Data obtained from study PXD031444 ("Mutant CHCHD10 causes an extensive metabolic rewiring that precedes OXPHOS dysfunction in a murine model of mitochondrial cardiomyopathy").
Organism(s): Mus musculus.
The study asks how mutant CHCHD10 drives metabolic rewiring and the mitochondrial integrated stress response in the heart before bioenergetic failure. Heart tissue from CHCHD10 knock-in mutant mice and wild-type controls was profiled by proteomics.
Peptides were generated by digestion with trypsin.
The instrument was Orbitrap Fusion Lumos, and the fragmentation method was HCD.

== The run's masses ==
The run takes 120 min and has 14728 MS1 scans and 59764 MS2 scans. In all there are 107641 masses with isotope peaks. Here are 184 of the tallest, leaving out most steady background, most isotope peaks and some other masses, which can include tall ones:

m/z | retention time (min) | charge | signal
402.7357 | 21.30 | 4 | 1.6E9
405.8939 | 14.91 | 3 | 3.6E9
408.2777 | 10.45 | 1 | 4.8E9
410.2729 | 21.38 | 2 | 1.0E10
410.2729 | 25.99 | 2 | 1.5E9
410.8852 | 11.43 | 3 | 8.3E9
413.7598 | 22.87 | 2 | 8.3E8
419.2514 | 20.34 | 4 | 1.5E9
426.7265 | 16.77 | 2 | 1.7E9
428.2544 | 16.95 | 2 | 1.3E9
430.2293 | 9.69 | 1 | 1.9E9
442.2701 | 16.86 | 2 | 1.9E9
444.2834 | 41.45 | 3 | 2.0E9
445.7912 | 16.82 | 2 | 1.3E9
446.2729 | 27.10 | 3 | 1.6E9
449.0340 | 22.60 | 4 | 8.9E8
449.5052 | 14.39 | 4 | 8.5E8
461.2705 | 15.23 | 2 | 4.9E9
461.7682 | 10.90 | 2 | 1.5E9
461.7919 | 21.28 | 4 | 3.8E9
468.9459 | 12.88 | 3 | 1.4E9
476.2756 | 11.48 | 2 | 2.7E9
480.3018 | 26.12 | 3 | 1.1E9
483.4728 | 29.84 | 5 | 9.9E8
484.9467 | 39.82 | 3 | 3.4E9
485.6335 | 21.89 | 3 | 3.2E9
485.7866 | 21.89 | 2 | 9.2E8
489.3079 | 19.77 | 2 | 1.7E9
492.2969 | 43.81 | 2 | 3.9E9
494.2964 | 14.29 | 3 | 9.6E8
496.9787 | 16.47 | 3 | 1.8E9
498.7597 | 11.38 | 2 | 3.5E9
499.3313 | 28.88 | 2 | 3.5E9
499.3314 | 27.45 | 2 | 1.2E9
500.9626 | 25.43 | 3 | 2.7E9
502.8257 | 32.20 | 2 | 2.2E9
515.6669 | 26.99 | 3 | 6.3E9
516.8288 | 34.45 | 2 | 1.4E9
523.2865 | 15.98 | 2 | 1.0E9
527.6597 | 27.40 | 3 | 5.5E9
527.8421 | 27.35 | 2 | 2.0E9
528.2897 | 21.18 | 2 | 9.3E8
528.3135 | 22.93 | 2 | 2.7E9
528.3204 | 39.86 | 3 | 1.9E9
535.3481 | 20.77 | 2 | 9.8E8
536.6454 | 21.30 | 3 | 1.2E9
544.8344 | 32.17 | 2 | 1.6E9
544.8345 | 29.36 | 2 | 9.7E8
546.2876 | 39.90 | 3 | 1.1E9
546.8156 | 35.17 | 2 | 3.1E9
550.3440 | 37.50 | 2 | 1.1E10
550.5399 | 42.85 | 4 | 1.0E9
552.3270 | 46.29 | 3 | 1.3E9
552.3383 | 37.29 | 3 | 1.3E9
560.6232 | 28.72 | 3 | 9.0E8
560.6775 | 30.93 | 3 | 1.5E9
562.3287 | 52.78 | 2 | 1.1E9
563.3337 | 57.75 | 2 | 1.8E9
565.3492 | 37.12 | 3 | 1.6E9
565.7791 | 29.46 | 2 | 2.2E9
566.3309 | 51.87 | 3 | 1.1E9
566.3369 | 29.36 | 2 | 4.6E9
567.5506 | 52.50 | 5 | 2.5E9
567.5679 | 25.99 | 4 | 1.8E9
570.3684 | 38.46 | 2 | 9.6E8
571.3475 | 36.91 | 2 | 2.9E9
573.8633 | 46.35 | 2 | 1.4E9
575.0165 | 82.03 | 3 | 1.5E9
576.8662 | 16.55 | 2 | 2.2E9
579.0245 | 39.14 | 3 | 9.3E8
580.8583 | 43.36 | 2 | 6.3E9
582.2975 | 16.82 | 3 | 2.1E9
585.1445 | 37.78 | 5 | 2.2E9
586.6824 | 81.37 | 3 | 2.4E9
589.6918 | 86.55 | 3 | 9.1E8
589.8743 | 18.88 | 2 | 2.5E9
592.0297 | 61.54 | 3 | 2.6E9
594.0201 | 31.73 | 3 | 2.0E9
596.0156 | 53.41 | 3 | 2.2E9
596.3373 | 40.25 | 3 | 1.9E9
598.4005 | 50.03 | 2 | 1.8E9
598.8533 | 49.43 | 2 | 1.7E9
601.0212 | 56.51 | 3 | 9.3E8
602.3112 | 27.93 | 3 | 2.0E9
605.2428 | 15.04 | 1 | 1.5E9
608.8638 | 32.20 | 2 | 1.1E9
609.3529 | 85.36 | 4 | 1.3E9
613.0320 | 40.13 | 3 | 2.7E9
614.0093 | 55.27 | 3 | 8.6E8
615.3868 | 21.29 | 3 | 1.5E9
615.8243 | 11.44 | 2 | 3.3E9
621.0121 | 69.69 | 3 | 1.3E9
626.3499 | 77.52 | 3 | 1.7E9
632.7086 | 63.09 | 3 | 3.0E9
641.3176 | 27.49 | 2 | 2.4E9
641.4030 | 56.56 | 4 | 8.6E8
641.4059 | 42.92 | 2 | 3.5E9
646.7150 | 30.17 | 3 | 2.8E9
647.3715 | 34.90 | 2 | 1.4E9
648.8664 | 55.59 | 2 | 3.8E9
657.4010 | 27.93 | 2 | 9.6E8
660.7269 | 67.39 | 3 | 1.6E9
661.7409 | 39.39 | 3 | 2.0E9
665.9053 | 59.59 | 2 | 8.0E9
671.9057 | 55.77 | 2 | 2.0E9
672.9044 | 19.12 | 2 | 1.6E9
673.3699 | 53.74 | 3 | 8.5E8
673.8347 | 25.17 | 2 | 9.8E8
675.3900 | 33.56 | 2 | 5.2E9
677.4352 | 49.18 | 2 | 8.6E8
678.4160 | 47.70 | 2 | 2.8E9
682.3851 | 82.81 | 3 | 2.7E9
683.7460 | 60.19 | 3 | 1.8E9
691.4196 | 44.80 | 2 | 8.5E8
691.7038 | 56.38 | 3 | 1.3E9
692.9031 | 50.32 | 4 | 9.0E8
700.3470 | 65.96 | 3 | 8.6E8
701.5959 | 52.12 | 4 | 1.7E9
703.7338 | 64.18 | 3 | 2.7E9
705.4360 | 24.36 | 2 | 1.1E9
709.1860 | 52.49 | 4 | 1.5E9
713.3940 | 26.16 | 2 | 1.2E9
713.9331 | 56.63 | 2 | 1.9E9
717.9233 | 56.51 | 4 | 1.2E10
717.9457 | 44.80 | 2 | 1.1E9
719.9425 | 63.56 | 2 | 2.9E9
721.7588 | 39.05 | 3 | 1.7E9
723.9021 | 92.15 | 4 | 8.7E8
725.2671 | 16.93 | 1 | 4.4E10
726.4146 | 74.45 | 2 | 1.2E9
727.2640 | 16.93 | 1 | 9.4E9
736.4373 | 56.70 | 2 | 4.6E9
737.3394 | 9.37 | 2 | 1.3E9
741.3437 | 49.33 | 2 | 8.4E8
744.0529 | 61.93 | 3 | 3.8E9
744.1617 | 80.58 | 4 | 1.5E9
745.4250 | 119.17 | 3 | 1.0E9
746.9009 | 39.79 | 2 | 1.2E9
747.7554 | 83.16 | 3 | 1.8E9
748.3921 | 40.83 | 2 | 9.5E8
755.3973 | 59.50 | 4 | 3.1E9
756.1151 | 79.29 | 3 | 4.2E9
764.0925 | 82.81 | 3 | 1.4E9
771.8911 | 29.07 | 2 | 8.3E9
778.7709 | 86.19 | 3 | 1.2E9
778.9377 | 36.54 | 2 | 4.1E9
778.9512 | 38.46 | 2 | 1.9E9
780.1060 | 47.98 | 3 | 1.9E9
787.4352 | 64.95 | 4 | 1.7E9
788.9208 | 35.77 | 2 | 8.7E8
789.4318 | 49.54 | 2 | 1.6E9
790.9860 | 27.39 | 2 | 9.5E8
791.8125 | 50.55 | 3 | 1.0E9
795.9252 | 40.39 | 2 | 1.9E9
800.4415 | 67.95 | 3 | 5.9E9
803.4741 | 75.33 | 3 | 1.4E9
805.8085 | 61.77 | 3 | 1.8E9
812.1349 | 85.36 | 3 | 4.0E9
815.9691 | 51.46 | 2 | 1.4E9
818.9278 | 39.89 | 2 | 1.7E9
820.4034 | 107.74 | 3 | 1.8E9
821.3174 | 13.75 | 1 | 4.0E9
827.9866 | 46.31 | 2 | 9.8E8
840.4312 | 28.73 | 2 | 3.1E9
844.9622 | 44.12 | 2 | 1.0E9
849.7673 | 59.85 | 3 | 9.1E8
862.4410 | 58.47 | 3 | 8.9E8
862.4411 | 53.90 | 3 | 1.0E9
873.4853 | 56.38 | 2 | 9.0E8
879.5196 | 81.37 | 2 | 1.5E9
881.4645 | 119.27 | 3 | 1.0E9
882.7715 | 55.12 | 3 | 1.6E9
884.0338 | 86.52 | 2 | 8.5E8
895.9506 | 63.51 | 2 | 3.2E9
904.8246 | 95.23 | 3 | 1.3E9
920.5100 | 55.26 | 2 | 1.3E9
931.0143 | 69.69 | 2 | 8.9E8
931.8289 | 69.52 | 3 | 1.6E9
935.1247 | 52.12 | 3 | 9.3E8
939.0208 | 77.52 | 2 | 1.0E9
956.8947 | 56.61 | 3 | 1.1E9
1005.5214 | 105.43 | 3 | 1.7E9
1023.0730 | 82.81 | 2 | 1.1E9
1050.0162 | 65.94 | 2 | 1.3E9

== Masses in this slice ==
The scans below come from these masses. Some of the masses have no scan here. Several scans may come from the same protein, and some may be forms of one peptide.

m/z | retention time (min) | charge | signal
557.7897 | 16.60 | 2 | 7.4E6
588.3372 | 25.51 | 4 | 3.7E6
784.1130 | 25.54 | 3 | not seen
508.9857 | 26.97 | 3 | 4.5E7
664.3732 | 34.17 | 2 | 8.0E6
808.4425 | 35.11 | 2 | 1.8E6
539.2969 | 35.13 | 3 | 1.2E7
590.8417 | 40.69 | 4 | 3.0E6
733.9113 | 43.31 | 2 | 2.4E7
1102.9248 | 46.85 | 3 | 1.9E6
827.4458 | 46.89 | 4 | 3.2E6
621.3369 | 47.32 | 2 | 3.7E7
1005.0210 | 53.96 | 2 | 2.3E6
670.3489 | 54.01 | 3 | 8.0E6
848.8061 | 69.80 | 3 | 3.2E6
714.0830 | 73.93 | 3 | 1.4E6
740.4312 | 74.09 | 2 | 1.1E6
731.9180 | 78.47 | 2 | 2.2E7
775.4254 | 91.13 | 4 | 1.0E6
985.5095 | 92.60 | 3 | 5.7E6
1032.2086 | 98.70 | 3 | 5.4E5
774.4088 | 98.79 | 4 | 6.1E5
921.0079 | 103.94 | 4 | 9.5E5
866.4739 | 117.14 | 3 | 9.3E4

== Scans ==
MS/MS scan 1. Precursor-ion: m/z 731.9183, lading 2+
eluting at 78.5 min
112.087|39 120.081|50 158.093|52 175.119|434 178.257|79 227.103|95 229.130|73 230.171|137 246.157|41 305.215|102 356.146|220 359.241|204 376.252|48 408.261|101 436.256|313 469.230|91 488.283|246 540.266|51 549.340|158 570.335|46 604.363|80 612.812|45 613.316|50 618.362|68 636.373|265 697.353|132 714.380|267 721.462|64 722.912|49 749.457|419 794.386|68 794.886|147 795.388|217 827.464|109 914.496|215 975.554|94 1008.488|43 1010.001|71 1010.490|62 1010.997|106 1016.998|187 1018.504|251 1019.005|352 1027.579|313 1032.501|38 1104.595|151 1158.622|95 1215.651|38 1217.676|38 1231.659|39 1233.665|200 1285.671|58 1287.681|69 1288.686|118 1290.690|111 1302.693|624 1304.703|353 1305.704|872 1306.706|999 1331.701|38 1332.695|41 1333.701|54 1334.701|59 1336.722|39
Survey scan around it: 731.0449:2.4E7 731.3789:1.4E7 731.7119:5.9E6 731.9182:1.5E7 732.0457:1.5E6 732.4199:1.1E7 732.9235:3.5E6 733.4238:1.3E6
Annotated peaks: 175.12: y1; 749.46: b4; 436.26: b1; 1027.58: y9; 714.38: y6; 636.37: b3; 488.28: y4; 356.15: int. PEE; 914.50: y8; 359.24: y3; 549.34: b2; 1104.60: b7; 697.35: y6-NH3; 827.46: y7; 305.22: cleaved tag; 408.26: a1; 975.55: b6; 469.23: int. LPEE; 229.13: y2-NH3; 618.36: b3-H2O; 721.46: a4; 158.09: y1-NH3; 540.27: int. PEELA; 722.91: prec-H2O^2; 246.16: y2; 112.09: immonium R-NH3; 1217.68: b8
Likeliest peptide: (tmtpro)-MLSLPEELAR - confident
From: [Pyruvate dehydrogenase [acetyl-transferring]]-phosphatase 1, mitochondrial (Pdp1, Q3UV70)

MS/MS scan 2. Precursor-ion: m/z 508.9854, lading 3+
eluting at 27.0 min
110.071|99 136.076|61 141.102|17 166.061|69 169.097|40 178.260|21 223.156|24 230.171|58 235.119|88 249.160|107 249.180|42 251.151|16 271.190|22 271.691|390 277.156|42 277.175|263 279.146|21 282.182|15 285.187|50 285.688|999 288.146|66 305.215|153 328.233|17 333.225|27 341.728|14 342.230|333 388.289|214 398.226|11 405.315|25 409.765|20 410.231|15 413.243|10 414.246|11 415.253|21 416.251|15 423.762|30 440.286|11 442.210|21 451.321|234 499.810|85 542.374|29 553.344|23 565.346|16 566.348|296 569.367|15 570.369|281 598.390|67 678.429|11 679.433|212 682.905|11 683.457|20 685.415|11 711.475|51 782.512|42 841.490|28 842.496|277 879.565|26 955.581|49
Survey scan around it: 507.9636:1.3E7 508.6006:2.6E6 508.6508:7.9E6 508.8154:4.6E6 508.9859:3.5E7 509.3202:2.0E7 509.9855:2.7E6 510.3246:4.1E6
Annotated peaks: 285.69: b2^2; 342.23: b3^2; 566.35: y2; 570.37: b2; 842.50: y4; 277.18: b2-NH3^2; 451.32: y1; 679.43: y3; 305.22: cleaved tag; 249.16: int. IY-CO; 110.07: immonium H; 136.08: immonium Y; 955.58: y5; 277.16: int. IY; 423.76: b4^2; 542.37: a2; 333.23: b3-H2O^2; 405.32: a1; 223.16: int. HI-CO; 553.34: b2-NH3; 415.25: b4-NH3^2; 683.46: b3; 251.15: int. HI; 413.24: y4-NH3^2
Likeliest peptide: K(tmtpro)HIYIDK(tmtpro) - tentative / (tmtpro)-KHIYIDK(tmtpro) - doubtful
The doubt is over which residue is modified.
From: Succinate--CoA ligase [ADP/GDP-forming] subunit alpha, mitochondrial (Suclg1, Q9WUM5), if the peptide is right

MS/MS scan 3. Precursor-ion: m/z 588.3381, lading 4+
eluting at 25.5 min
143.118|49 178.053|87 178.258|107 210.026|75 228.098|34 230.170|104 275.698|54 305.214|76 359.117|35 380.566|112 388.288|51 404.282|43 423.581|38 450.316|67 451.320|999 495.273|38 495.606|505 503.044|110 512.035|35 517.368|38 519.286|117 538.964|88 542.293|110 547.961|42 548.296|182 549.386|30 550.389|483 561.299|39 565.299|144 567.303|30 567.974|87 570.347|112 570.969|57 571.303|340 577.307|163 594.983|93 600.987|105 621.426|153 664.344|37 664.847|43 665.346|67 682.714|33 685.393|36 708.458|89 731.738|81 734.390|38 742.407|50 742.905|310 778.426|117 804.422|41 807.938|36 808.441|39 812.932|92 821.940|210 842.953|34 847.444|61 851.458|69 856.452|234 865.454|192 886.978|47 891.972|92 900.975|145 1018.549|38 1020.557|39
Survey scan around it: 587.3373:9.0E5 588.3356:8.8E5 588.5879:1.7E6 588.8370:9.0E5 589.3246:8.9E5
Annotated peaks: 451.32: y1; 495.61: b7^3; 550.39: y2; 742.91: b7^2; 856.45: b10-H2O^2; 821.94: b9^2; 865.45: b10^2; 548.30: b9^3; 577.31: b10^3; 621.43: y3; 900.98: b11^2; 519.29: b8^3; 778.43: b8^2; 570.35: b4^2; 380.57: b4^3; 600.99: b11^3; 812.93: b9-H2O^2; 891.97: b11-H2O^2; 708.46: y4; 305.21: cleaved tag; 275.70: y2^2; 423.58: b5^3; 734.39: b7-NH3^2; 685.39: b6^2
Likeliest peptide: (tmtpro)-RK(tmtpro)MDETDASSAVK(tmtpro) - confident
From: TAR DNA-binding protein 43 (Tardbp, Q921F2)

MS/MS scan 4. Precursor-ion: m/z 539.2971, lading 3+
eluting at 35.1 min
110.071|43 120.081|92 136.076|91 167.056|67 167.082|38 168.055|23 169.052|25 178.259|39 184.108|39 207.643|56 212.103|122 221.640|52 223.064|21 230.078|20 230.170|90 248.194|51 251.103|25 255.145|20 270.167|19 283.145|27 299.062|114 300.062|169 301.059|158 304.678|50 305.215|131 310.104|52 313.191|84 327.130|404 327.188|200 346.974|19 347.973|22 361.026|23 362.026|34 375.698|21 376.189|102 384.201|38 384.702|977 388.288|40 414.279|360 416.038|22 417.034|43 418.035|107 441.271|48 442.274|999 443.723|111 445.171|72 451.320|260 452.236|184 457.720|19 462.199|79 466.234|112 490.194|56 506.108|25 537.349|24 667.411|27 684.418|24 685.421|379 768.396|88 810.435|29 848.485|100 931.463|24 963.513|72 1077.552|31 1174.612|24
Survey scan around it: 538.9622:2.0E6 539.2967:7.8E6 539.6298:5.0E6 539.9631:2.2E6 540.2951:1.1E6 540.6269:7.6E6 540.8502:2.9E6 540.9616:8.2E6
Annotated peaks: 442.27: b1; 384.70: b4^2; 327.13: int. PND; 685.42: y3; 414.28: a1; 451.32: y1; 327.19: b3^2; 305.22: cleaved tag; 212.10: int. PN; 466.23: b5^2; 376.19: b4-NH3^2; 848.49: y4; 120.08: immonium F; 136.08: immonium Y; 768.40: b4; 963.51: y5; 490.19: int. PNDY; 221.64: b1^2; 110.07: immonium H; 184.11: int. PN-CO; 1077.55: y6; 667.41: y3-H2O; 1174.61: y7; 931.46: b5; 375.70: b4-H2O^2; 230.08: int. ND; 457.72: b5-NH3^2; 270.17: b2^2
Likeliest peptide: (tmtpro)-HPNDYFSK(tmtpro) - confident
From: [Pyruvate dehydrogenase [acetyl-transferring]]-phosphatase 1, mitochondrial (Pdp1, Q3UV70)

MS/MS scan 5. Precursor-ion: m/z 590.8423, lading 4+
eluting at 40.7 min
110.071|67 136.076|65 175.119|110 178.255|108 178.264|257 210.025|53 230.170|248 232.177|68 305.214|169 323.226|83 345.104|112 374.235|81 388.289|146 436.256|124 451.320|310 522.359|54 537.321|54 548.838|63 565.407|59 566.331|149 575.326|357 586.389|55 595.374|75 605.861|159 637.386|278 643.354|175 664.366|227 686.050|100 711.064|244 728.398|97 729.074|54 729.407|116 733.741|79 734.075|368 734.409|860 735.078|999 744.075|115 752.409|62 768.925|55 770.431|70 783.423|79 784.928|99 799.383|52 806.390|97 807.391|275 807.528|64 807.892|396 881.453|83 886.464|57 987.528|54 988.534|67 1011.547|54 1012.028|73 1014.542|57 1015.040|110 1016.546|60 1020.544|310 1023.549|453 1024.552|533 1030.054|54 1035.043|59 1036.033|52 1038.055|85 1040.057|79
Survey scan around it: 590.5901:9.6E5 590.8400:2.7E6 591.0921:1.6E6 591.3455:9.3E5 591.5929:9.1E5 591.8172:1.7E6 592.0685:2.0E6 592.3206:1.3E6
Annotated peaks: 575.33: b9^3; 451.32: y1; 637.39: y3; 664.37: b3; 305.21: cleaved tag; 605.86: b5^2; 566.33: y9^3; 436.26: b1; 881.45: y5; 548.84: b4^2; 752.41: y4
Likeliest peptide: (tmtpro)-MIDK(tmtpro)NLREDGEK(tmtpro) - confident
From: Guanine nucleotide-binding protein G(i) subunit alpha-2 (Gnai2, P08752)

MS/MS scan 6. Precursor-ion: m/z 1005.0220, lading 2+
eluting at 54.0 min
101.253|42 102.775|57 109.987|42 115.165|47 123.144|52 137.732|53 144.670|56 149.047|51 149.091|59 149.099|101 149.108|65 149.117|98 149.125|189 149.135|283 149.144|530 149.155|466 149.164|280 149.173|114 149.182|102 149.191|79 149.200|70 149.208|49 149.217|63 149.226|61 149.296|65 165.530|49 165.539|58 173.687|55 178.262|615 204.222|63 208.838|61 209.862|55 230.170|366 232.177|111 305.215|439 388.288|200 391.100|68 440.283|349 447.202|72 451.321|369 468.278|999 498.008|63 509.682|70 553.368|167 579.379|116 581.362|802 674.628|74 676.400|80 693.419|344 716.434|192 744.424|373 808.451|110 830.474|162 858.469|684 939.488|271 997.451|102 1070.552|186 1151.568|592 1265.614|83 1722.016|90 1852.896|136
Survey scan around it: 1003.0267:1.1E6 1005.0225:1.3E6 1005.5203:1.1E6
Annotated peaks: 468.28: b1; 581.36: b2; 858.47: b4; 1151.57: y7; 305.22: cleaved tag; 744.42: b3; 451.32: y1; 440.28: a1; 693.42: y3; 939.49: y5; 716.43: a3; 1070.55: b6; 553.37: a2; 830.47: a4; 579.38: y2; 808.45: y4; 1265.61: y8; 676.40: y3-NH3
Likeliest peptide: (tmtpro)-YLYNPDMDNQK(tmtpro) - confident
From: Ecto-ADP-ribosyltransferase 3 (Art3, Q8R2G4)

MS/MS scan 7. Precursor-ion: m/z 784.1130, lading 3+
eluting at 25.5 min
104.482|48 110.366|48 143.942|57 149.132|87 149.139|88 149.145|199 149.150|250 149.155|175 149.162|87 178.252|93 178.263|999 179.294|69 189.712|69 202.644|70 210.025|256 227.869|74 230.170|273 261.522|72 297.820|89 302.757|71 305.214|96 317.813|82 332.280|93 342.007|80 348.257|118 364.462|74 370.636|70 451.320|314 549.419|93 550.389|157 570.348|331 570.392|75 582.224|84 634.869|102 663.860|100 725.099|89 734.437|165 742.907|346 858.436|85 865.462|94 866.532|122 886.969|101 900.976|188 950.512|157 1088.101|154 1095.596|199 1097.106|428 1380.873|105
The same neutral mass as scan 3, at another charge and at about the same time. The peaks in common include scan 3's b4^2, b7^2, b10^2, b11^2, y1 and y2.
Annotated peaks: 742.91: b7^2; 570.35: b4^2; 451.32: y1; 900.98: b11^2; 950.51: b12^2; 550.39: y2; 866.53: y6; 634.87: b5^2; 305.21: cleaved tag; 865.46: b10^2
Likeliest peptide: (tmtpro)-RK(tmtpro)MDETDASSAVK(tmtpro) - confident
From: TAR DNA-binding protein 43 (Tardbp, Q921F2)

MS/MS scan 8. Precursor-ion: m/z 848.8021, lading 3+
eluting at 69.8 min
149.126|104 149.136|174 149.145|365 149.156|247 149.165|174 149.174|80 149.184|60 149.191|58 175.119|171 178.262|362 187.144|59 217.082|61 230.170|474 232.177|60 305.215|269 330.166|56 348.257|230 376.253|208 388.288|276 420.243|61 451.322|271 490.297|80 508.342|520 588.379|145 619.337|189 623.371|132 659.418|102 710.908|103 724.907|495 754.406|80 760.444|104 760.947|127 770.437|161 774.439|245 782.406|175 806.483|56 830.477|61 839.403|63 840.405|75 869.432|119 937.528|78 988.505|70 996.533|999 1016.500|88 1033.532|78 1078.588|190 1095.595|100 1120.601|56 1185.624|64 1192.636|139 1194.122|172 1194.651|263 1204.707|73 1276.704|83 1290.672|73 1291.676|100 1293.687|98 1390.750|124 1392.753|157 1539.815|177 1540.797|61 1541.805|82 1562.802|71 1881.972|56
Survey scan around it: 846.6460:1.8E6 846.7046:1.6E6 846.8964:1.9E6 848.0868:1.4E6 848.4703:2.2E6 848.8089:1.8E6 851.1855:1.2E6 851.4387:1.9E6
Annotated peaks: 996.53: y6; 508.34: y2; 724.91: b7^2; 451.32: y1; 305.22: cleaved tag; 774.44: b8^2; 348.26: a1; 376.25: b1; 1078.59: y7-NH3; 619.34: b3; 782.41: b4; 770.44: y4; 623.37: y3; 869.43: b5; 1095.60: y7; 1016.50: b6; 754.41: a4; 490.30: b2; 988.51: a6; 830.48: int. YSFK(tmtpro)
Likeliest peptide: (tmtpro)-ANEYSFK(tmtpro)VPEFDGK(tmtpro) via the M+1 peak - confident
From: [Pyruvate dehydrogenase [acetyl-transferring]]-phosphatase 1, mitochondrial (Pdp1, Q3UV70)

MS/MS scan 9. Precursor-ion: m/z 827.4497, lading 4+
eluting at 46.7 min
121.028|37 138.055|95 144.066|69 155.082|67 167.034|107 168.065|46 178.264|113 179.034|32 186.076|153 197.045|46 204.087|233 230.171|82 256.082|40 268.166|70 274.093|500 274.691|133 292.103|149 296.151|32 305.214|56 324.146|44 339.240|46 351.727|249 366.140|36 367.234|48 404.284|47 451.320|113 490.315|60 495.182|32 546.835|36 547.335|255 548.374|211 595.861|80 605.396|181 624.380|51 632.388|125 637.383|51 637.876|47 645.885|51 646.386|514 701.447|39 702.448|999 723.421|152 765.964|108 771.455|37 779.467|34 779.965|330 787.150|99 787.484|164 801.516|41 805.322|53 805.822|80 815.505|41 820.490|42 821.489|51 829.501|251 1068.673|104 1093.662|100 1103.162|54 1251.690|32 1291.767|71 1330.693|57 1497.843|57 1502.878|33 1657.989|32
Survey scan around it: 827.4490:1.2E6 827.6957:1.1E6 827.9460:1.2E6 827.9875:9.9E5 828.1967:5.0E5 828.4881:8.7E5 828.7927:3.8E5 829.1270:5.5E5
Annotated peaks: 702.45: y4; 646.39: b7^2; 274.09: NeuAc-H2O oxonium; 779.97: b10^2; 547.34: b5^2; 829.50: b11^2; 351.73: y4^2; 204.09: HexNAc oxonium; 548.37: y2; 605.40: y3; 787.48: Y0^3+i; 186.08: HexNAc-H2O oxonium; 723.42: b9^2; 292.10: NeuAc oxonium; 274.69: y2^2; 451.32: y1; 1068.67: y8; 1093.66: b5; 787.15: Y0^3; 138.06: HexNAc fragment oxonium; 595.86: b6^2; 1291.77: b7; 268.17: int. PGL; 144.07: HexNAc fragment oxonium; 155.08: int. PG; 490.32: b4^2; 305.21: cleaved tag; 637.38: b7-H2O^2; 367.23: int. PGLV; 637.88: b7-NH3^2; 168.07: HexNAc-2H2O oxonium; 820.49: b11-H2O^2; 801.52: y5; 771.46: b10-NH3^2; 366.14: HexHexNAc oxonium; 1657.99: b11
Likeliest peptide: (tmtpro)-GK(tmtpro)ANNPT(O-HexNAc1Hex1NeuAc2)PGLVPGPK(tmtpro) - fairly confident
From: Ecto-ADP-ribosyltransferase 3 (Art3, Q8R2G4)

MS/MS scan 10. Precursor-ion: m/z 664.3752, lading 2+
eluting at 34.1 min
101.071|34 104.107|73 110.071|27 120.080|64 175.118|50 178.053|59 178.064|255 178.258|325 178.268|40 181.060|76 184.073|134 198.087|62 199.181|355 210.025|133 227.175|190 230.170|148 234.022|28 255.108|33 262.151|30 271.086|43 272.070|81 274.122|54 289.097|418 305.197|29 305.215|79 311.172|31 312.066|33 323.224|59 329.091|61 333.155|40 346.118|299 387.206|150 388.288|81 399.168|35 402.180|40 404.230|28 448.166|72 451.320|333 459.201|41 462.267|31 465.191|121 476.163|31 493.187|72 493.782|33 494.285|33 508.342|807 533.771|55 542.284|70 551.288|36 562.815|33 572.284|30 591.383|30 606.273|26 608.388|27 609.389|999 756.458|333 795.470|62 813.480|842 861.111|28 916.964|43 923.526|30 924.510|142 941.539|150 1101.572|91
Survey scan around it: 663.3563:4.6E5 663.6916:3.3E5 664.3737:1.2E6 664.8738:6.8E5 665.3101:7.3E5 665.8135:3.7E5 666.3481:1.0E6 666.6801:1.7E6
Annotated peaks: 609.39: y3; 813.48: y5; 508.34: y2; 289.10: int. C(cam)Q; 199.18: a2; 451.32: y1; 756.46: y4; 346.12: int. C(cam)QG; 227.18: b2; 387.21: b3; 941.54: y6; 924.51: y6-NH3; 1101.57: y7; 305.22: cleaved tag; 493.19: int. C(cam)QGF; 542.28: y7-H2O^2; 120.08: immonium F; 795.47: y5-H2O; 274.12: int. IC(cam); 459.20: int. IC(cam)QG; 402.18: int. IC(cam)Q; 333.16: int. QGF; 551.29: y7^2; 101.07: immonium Q; 462.27: y6-H2O^2; 572.28: b5; 923.53: y6-H2O; 591.38: y3-H2O
Likeliest peptide: IIC(cam)QGFTGK(tmtpro) - confident
From: Succinate--CoA ligase [ADP/GDP-forming] subunit alpha, mitochondrial (Suclg1, Q9WUM5)

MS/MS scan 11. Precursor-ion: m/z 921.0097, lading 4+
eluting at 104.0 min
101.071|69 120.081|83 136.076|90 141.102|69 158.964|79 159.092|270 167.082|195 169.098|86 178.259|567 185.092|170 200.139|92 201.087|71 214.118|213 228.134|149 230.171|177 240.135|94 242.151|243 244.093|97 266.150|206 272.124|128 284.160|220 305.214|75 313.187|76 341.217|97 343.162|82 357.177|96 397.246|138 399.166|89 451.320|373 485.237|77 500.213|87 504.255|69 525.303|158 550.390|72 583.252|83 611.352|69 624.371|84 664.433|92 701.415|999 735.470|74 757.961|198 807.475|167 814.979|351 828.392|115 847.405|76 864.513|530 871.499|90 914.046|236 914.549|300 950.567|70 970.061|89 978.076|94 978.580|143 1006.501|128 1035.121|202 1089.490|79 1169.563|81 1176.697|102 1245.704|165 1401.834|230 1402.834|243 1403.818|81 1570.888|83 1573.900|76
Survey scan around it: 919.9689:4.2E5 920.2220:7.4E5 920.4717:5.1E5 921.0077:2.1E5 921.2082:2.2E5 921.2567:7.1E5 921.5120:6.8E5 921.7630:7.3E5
Annotated peaks: 701.42: y9^2; 864.51: y12^2; 451.32: y1; 814.98: y11^2; 914.55: y13^2+i; 159.09: immonium W; 1402.83: y9+i; 914.05: y13^2; 1401.83: y9; 284.16: int. PSV; 266.15: int. PSV-H2O; 757.96: y10^2; 807.48: y4; 525.30: int. PSVLQ; 978.58: y14^2+i; 397.25: int. PSVL; 828.39: b7-H2O; 341.22: int. VLQ; 357.18: int. INE; 978.08: y14^2; 399.17: b3-H2O; 500.21: b4-H2O; 624.37: int. PSVLQV; 1089.49: b9; 485.24: int. NEIQ; 1573.90: y25-NH3^2; 313.19: int. VVN; 305.21: cleaved tag; 611.35: y2; 101.07: immonium Q
Likeliest peptide: ETWTTNINEIQPSVLQVVNLPIVERPVC(cam)K(tmtpro) - fairly confident
From: Prothrombin (F2, P19221)

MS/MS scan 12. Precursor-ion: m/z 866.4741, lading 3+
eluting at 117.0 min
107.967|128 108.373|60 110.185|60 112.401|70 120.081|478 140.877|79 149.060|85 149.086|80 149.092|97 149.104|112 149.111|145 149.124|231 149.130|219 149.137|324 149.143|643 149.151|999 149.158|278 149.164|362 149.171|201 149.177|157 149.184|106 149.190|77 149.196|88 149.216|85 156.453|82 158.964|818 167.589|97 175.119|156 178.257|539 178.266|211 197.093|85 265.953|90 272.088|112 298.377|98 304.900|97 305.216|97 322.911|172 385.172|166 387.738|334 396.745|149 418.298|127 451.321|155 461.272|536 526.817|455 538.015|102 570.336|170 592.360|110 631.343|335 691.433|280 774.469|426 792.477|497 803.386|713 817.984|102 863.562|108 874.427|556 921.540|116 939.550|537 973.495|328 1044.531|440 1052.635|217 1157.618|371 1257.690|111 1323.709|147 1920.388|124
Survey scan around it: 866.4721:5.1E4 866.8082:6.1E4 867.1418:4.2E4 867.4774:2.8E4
Annotated peaks: 803.39: y7; 874.43: y8; 939.55: b6; 792.48: b5; 120.08: immonium F; 1044.53: y10; 774.47: b5-H2O; 1157.62: y11; 631.34: y5; 973.50: y9; 691.43: b4; 1052.64: b7; 175.12: y1; 1323.71: b10-H2O; 418.30: b1; 921.54: b6-H2O; 592.36: b3; 305.22: cleaved tag
Likeliest peptide: (tmtpro)-ISSVTFLSDSVLAVAGDEEVVR - confident
From: p21-activated protein kinase-interacting protein 1 (Pak1ip1, Q9DCE5)

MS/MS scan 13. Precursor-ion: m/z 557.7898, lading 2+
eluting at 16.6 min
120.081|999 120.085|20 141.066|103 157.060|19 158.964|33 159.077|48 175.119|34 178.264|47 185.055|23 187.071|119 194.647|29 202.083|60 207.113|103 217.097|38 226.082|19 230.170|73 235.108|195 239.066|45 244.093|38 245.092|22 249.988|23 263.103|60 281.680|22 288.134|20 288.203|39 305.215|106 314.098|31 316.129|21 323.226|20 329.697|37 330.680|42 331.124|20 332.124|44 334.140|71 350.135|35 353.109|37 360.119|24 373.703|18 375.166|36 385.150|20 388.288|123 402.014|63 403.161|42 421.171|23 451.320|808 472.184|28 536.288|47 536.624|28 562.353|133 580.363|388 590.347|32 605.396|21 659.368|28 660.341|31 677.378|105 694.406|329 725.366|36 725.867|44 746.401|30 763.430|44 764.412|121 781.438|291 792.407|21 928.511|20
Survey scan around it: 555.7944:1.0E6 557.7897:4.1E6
Annotated peaks: 120.08: immonium F; 451.32: y1; 580.36: y2; 694.41: y3; 781.44: y4; 235.11: int. FS; 562.35: y2-H2O; 764.41: y4-NH3; 187.07: b2; 305.22: cleaved tag; 677.38: y3-NH3; 207.11: int. FS-CO; 334.14: b3; 202.08: int. SN; 263.10: int. DF; 159.08: a2; 332.12: int. DFS-H2O; 763.43: y4-H2O; 403.16: b4-H2O; 244.09: int. NE; 217.10: int. FS-H2O; 350.14: int. DFS; 421.17: b4; 316.13: b3-H2O; 331.12: int. SNE; 928.51: y5; 226.08: int. NE-H2O
Likeliest peptide: ADFSNEK(tmtpro) - confident
From: Acylphosphatase-2 (Acyp2, P56375)

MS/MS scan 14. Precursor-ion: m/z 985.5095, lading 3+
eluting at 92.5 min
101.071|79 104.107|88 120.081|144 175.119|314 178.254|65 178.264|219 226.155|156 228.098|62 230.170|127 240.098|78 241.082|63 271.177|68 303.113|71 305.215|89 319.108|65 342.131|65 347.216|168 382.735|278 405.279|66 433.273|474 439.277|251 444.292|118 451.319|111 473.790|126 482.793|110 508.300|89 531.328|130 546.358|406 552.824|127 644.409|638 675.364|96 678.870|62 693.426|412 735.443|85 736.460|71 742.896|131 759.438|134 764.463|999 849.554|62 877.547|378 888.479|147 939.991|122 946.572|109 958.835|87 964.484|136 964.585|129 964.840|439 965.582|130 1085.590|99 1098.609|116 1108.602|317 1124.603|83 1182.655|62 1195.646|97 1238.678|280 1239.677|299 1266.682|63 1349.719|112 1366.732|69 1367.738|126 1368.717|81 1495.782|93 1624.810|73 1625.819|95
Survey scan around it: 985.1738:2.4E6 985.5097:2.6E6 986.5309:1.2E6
Annotated peaks: 764.46: b4; 644.41: y6; 433.27: b1; 693.43: b3; 546.36: b2; 877.55: b5; 175.12: y1; 1239.68: y12-CH4SO+i; 1238.68: y12-CH4SO; 888.48: y8; 120.08: immonium F; 759.44: y7; 965.58: b6+i; 531.33: y5; 964.59: b6; 444.29: y4; 1098.61: y10; 946.57: b6-H2O; 1195.65: b8; 1625.82: y15-CH4SO+i; 1495.78: y14-CH4SO; 305.22: cleaved tag; 1124.60: b7; 101.07: immonium Q; 1624.81: y15-CH4SO; 303.11: int. C(cam)AA; 1366.73: y13-CH4SO; 271.18: y2-NH3; 405.28: a1; 319.11: int. SC(cam)A; 342.13: int. PED; 1266.68: b9; 849.55: a5
Likeliest peptide: (tmtpro)-QLFALSC(cam)AAEEQGM(ox)LPEDLSGVIR - fairly confident
From: Guanine nucleotide-binding protein G(i) subunit alpha-2 (Gnai2, P08752)

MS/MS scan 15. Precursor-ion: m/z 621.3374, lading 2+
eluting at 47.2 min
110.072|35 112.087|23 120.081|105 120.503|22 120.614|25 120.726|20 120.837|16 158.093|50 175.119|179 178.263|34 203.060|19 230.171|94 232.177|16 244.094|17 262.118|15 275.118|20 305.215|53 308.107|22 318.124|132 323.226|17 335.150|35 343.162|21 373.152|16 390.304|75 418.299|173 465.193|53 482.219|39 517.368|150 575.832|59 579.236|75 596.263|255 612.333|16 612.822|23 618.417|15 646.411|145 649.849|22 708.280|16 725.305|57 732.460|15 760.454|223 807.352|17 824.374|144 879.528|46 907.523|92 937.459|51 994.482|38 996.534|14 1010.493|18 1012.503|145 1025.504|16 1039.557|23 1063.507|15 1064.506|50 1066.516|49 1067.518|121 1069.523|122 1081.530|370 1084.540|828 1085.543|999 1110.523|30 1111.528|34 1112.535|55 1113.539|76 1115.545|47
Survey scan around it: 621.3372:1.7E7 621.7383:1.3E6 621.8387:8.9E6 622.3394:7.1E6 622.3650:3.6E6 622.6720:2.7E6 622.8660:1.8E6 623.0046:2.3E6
Annotated peaks: 596.26: y4; 760.45: b4; 175.12: y1; 418.30: b1; 517.37: b2; 646.41: b3; 824.37: y6; 318.12: y2-NH3; 120.08: immonium F; 907.52: b5; 579.24: y4-NH3; 390.30: a1; 725.31: y5; 305.22: cleaved tag; 465.19: y3-NH3; 158.09: y1-NH3; 879.53: a5; 482.22: y3; 335.15: y2; 612.82: prec-NH3^2; 112.09: immonium R-NH3; 343.16: int. VEN; 807.35: y6-NH3; 612.33: prec-H2O^2; 708.28: y5-NH3; 732.46: a4; 618.42: a3
Likeliest peptide: (tmtpro)-LVENFC(cam)R - confident
From: Prothrombin (F2, P19221)

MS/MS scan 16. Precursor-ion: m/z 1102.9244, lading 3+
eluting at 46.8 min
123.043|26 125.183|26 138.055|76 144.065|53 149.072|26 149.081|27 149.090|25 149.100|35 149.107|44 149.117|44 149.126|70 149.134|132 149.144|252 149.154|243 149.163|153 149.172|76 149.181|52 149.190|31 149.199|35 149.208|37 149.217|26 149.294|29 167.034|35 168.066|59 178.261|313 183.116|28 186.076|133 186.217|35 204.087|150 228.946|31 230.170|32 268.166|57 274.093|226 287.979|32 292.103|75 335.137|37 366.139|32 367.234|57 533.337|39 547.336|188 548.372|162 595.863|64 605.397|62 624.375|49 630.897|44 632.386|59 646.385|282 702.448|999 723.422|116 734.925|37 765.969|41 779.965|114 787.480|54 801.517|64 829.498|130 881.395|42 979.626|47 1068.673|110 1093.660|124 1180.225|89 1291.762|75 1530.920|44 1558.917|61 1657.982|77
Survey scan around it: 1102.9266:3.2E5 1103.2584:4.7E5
Annotated peaks: 702.45: y4; 646.39: b7^2; 274.09: NeuAc-H2O oxonium; 547.34: b5^2; 548.37: y2; 204.09: HexNAc oxonium; 186.08: HexNAc-H2O oxonium; 829.50: b11^2; 1093.66: b5; 723.42: b9^2; 779.97: b10^2; 1068.67: y8; 1180.23: Y0^2; 1657.98: b11; 138.06: HexNAc fragment oxonium; 292.10: NeuAc oxonium; 1291.76: b7; 801.52: y5; 595.86: b6^2; 605.40: y3; 1558.92: b10; 168.07: HexNAc-2H2O oxonium; 268.17: int. PGL; 367.23: int. PGLV; 144.07: HexNAc fragment oxonium; 979.63: b4; 1530.92: a10; 366.14: HexHexNAc oxonium
Likeliest peptide: (tmtpro)-GK(tmtpro)ANNPT(O-HexNAc1Hex1NeuAc2)PGLVPGPK(tmtpro) - fairly confident
From: Ecto-ADP-ribosyltransferase 3 (Art3, Q8R2G4)

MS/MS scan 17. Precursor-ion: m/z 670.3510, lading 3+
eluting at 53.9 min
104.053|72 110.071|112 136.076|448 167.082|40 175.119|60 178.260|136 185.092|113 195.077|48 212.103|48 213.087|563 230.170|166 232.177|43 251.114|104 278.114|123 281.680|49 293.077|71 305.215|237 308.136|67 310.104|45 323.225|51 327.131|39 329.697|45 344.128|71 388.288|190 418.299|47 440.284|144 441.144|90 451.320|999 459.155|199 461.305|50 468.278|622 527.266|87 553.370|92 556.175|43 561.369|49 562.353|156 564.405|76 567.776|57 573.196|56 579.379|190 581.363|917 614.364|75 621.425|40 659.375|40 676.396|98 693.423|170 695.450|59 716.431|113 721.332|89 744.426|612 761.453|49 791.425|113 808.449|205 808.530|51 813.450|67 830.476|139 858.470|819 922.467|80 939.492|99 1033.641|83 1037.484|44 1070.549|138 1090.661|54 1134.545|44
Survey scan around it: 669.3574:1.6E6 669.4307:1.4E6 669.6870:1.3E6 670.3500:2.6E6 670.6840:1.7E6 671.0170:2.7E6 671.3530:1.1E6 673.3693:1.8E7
Same neutral mass as scan 6, in a different charge state and at about the same time. The peaks in common include that scan's b3, b4, b6, y1, y2, y3, y4 and y5.
Annotated peaks: 451.32: y1; 581.36: b2; 858.47: b4; 468.28: b1; 744.43: b3; 213.09: int. PD; 136.08: immonium Y; 305.22: cleaved tag; 808.45: y4; 459.16: int. PDMD; 579.38: y2; 693.42: y3; 562.35: y2-NH3; 440.28: a1; 830.48: a4; 1070.55: b6; 278.11: int. YN; 791.43: y4-NH3; 716.43: a3; 185.09: int. PD-CO; 939.49: y5; 676.40: y3-NH3; 553.37: a2; 922.47: y5-NH3; 104.05: immonium M; 344.13: int. PDM; 567.78: y7-NH3^2; 573.20: int. PDMDN; 281.68: y2-NH3^2; 561.37: y2-H2O; 212.10: int. NP; 1134.55: y7-NH3; 1037.48: y6-NH3; 327.13: int. NPD
Likeliest peptide: (tmtpro)-YLYNPDMDNQK(tmtpro) - confident
From: Ecto-ADP-ribosyltransferase 3 (Art3, Q8R2G4)

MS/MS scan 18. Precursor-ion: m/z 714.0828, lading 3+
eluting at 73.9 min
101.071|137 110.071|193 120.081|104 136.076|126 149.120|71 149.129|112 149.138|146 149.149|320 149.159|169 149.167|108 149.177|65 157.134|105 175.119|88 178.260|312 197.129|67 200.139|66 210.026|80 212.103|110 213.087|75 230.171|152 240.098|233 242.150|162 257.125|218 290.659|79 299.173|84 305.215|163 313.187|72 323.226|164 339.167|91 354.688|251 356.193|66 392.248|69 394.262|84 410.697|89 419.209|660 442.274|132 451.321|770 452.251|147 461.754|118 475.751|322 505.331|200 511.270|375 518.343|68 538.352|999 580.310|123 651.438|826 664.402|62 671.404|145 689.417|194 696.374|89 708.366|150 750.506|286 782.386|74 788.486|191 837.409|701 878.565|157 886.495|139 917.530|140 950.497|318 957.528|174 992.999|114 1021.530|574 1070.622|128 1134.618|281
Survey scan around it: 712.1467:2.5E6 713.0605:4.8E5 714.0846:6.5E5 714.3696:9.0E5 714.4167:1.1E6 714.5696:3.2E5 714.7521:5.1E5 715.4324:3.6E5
Annotated peaks: 538.35: y2; 651.44: y3; 451.32: y1; 837.41: b4; 1021.53: b6; 950.50: b5; 750.51: y4; 1134.62: b7; 257.13: int. QQ; 957.53: b6-CH4SO; 305.22: cleaved tag; 242.15: int. LQ; 878.57: y5; 708.37: b3; 452.25: b1; 886.50: b5-CH4SO; 101.07: immonium Q; 1070.62: prec^2; 580.31: b2; 313.19: int. ALQ; 356.19: int. QQV
Likeliest peptide: (tmtpro)-M(ox)QQEIALQQVLSK(tmtpro) - confident
From: Mitochondrial calcium uniporter regulator 1 (Mcur1, Q9CXD6)

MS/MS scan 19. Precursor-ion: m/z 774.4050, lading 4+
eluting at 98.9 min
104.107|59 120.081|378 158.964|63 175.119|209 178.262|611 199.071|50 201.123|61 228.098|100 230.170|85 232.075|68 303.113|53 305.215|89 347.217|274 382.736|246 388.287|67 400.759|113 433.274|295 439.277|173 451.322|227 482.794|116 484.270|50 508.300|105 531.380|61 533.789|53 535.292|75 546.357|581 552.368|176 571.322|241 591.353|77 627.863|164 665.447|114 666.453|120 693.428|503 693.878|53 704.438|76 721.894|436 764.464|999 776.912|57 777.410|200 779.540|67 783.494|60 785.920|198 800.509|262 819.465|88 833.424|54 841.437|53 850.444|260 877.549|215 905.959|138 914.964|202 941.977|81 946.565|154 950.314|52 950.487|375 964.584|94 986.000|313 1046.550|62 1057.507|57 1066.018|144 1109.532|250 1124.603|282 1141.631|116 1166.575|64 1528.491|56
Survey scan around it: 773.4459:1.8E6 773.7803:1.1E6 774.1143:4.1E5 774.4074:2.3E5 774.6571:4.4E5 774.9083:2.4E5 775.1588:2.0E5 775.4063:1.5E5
Compared with scan 14, the neutral mass is about 140.08 Da heavier. Recurring here: scan 14's b1, b2, b3, b4, b5, b6, b7 and y1.
Annotated peaks: 764.46: b4; 546.36: b2; 693.43: b3; 721.89: y13^2; 120.08: immonium F; 950.49: y17^2; 986.00: y18^2; 433.27: b1; 1124.60: b7; 800.51: y7; 850.44: y15^2; 1109.53: y20^2; 571.32: y10^2; 877.55: b5; 175.12: y1; 914.96: y16^2; 777.41: y14-NH3^2; 785.92: y14^2; 627.86: y11^2; 946.57: b6-H2O; 1066.02: y19^2; 905.96: y16-H2O^2; 1141.63: y10; 400.76: y7^2; 964.58: b6; 305.22: cleaved tag; 941.98: y17-NH3^2; 232.08: int. C(cam)A; 201.12: int. LS; 783.49: y7-NH3; 1057.51: y19-NH3^2; 776.91: y14-H2O^2; 841.44: y15-H2O^2; 303.11: int. C(cam)AA
Likeliest peptide: (tmtpro)-QLFALSC(cam)AAEEQGMLPEDLSGVIRR - confident
From: Guanine nucleotide-binding protein G(i) subunit alpha-2 (Gnai2, P08752)

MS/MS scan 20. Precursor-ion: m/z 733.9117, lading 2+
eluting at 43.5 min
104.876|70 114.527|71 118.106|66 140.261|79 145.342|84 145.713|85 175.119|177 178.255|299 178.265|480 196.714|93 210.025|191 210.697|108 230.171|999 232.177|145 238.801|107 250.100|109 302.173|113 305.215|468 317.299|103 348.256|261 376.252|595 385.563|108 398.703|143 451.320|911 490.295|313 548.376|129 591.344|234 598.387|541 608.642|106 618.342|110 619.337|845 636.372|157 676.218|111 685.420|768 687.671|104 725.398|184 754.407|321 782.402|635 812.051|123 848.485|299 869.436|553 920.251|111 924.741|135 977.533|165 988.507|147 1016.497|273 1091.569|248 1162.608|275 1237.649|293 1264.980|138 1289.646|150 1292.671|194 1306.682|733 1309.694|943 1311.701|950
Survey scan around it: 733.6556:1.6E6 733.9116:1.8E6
Annotated peaks: 451.32: y1; 619.34: b3; 685.42: y3; 782.40: b4; 376.25: b1; 869.44: b5; 598.39: y2; 305.22: cleaved tag; 754.41: a4; 490.30: b2; 848.49: y4; 1016.50: b6; 348.26: a1; 1091.57: y6; 591.34: a3; 725.40: prec-NH3^2; 977.53: y5; 988.51: a6
Likeliest peptide: (tmtpro)-ANEYSFK(tmtpro) - confident
From: [Pyruvate dehydrogenase [acetyl-transferring]]-phosphatase 1, mitochondrial (Pdp1, Q3UV70)

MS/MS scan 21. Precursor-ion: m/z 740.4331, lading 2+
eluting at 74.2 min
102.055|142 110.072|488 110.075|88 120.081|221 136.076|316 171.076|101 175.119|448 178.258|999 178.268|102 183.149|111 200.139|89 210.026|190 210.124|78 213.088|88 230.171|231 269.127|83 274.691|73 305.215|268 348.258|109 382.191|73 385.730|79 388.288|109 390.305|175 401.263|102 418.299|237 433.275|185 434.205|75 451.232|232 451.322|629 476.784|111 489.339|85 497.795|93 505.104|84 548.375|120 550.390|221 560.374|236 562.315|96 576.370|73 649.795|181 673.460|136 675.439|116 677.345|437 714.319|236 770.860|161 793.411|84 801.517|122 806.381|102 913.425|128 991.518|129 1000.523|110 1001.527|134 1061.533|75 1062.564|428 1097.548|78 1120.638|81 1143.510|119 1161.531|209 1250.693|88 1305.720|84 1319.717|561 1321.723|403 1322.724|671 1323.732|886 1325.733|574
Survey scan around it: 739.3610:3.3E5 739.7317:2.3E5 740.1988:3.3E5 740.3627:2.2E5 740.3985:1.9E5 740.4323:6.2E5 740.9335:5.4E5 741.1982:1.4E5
Annotated peaks: 175.12: y1; 1062.56: y9; 305.22: cleaved tag; 418.30: b1; 560.37: b3; 451.23: y3; 120.08: immonium F; 390.31: a1; 102.06: immonium E; 673.46: b4; 991.52: y8; 801.52: b5; 489.34: b2; 434.21: y3-NH3
Likeliest peptide: (tmtpro)-IAALQVEFER - confident
From: Peroxisomal targeting signal 1 receptor (Pex5, O09012)

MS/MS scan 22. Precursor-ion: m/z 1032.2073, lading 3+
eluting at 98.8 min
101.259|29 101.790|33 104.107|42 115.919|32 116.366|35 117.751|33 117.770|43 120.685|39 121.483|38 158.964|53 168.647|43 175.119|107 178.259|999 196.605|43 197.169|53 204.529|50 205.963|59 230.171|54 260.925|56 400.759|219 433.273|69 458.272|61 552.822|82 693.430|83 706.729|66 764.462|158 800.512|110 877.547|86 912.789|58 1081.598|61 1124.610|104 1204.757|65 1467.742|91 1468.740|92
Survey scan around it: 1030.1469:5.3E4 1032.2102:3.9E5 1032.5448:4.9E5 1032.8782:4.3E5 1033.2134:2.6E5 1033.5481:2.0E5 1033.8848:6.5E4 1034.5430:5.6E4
The same neutral mass as scan 19, in a different charge state and at about the same time. Shared peaks include scan 19's b1, b3, b4, b5, b7, y1, y7 and y7^2.
Annotated peaks: 400.76: y7^2; 764.46: b4; 800.51: y7; 175.12: y1; 1124.61: b7; 877.55: b5; 693.43: b3; 433.27: b1; 458.27: y8^2
Likeliest peptide: (tmtpro)-QLFALSC(cam)AAEEQGMLPEDLSGVIRR - fairly confident
From: Guanine nucleotide-binding protein G(i) subunit alpha-2 (Gnai2, P08752)

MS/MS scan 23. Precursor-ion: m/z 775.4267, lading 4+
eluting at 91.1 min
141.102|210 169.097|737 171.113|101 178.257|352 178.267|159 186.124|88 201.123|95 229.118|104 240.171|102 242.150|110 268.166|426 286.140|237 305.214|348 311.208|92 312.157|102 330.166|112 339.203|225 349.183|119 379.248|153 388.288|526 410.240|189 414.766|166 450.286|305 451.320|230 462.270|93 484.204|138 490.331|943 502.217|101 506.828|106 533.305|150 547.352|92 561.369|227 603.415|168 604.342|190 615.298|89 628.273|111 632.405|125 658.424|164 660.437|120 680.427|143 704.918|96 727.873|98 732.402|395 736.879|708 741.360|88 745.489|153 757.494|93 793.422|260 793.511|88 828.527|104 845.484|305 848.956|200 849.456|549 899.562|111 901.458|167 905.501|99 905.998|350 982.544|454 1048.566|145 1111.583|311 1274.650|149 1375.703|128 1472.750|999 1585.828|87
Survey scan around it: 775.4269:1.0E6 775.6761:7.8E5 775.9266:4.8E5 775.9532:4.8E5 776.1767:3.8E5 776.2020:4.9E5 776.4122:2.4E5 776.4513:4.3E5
Annotated peaks: 1472.75: y13; 490.33: b2; 169.10: int. PA; 736.88: y13^2; 982.54: y9; 268.17: int. PAV; 732.40: y7; 305.21: cleaved tag; 1111.58: y10; 450.29: b7^2; 845.48: y8; 793.42: y14^2; 286.14: int. LGD; 339.20: int. PAVA; 141.10: int. PA-CO; 604.34: y6; 410.24: int. PAVAA; 901.46: y16^2; 414.77: b6^2; 658.42: b4; 379.25: b5^2; 533.31: y5; 1274.65: y11; 1375.70: y12; 349.18: y3; 330.17: int. DLT; 899.56: b7; 628.27: int. PTYEH; 242.15: int. IQ; 506.83: b8^2; 828.53: b6; 229.12: int. DL; 312.16: int. DLT-H2O; 171.11: int. AV; 727.87: y13-H2O^2; 201.12: int. LS; 757.49: b5; 462.27: y4; 741.36: int. PTYEHI; 1585.83: y14
Likeliest peptide: GK(tmtpro)PAVAALGDLTDLPTYEHIQAALSSR - confident
From: Mitochondrial-processing peptidase subunit alpha (Pmpca, Q9DC61)

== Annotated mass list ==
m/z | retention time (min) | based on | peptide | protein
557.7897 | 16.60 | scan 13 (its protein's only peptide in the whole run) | ADFSNEK(tmtpro) | Acyp2 (rests on one peptide)
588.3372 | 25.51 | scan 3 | (tmtpro)-RK(tmtpro)MDETDASSAVK(tmtpro) | Tardbp
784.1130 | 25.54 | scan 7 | (tmtpro)-RK(tmtpro)MDETDASSAVK(tmtpro) | Tardbp
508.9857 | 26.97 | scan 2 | K(tmtpro)HIYIDK(tmtpro) (uncertain) | Suclg1, if the peptide is right
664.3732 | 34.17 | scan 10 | IIC(cam)QGFTGK(tmtpro) | Suclg1
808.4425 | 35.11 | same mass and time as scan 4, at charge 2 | (tmtpro)-HPNDYFSK(tmtpro) | Pdp1
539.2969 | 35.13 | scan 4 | (tmtpro)-HPNDYFSK(tmtpro) | Pdp1
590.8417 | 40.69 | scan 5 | (tmtpro)-MIDK(tmtpro)NLREDGEK(tmtpro) | Gnai2
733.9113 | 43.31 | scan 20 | (tmtpro)-ANEYSFK(tmtpro) | Pdp1
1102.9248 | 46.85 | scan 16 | (tmtpro)-GK(tmtpro)ANNPT(O-HexNAc1Hex1NeuAc2)PGLVPGPK(tmtpro) | Art3
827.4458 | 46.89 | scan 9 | (tmtpro)-GK(tmtpro)ANNPT(O-HexNAc1Hex1NeuAc2)PGLVPGPK(tmtpro) | Art3
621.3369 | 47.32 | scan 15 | (tmtpro)-LVENFC(cam)R | F2
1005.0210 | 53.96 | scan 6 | (tmtpro)-YLYNPDMDNQK(tmtpro) | Art3
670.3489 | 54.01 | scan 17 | (tmtpro)-YLYNPDMDNQK(tmtpro) | Art3
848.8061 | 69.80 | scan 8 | (tmtpro)-ANEYSFK(tmtpro)VPEFDGK(tmtpro) via the M+1 peak | Pdp1
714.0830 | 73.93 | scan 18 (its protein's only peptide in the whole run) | (tmtpro)-M(ox)QQEIALQQVLSK(tmtpro) | Mcur1 (rests on one peptide)
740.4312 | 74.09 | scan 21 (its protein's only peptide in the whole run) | (tmtpro)-IAALQVEFER | Pex5 (rests on one peptide)
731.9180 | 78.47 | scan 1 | (tmtpro)-MLSLPEELAR | Pdp1
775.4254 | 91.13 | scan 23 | GK(tmtpro)PAVAALGDLTDLPTYEHIQAALSSR | Pmpca
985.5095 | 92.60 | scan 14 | (tmtpro)-QLFALSC(cam)AAEEQGM(ox)LPEDLSGVIR | Gnai2
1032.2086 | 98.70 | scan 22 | (tmtpro)-QLFALSC(cam)AAEEQGMLPEDLSGVIRR | Gnai2
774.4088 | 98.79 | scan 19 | (tmtpro)-QLFALSC(cam)AAEEQGMLPEDLSGVIRR | Gnai2
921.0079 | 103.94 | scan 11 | ETWTTNINEIQPSVLQVVNLPIVERPVC(cam)K(tmtpro) | F2
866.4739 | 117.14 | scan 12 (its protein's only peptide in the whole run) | (tmtpro)-ISSVTFLSDSVLAVAGDEEVVR | Pak1ip1 (rests on one peptide)

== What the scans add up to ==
- Scans 1, 4, 8 and 20: 4 peptides of [Pyruvate dehydrogenase [acetyl-transferring]]-phosphatase 1, mitochondrial (Pdp1, Q3UV70). These scans cover residues 91-104, 195-202 and 503-512 of its 538 residues.
- Scans 5, 14, 19 and 22: 3 peptides of Guanine nucleotide-binding protein G(i) subunit alpha-2 (Gnai2, P08752). These scans cover residues 18-29 and 106-130 of its 355 residues.
- Scans 6, 9, 16 and 17: 2 peptides of Ecto-ADP-ribosyltransferase 3 (Art3, Q8R2G4). These scans cover residues 277-287 and 325-339 of its 371 residues.
- Scans 11 and 15: 2 peptides of Prothrombin (F2, P19221). These scans cover residues 259-265 and 506-534 of its 618 residues.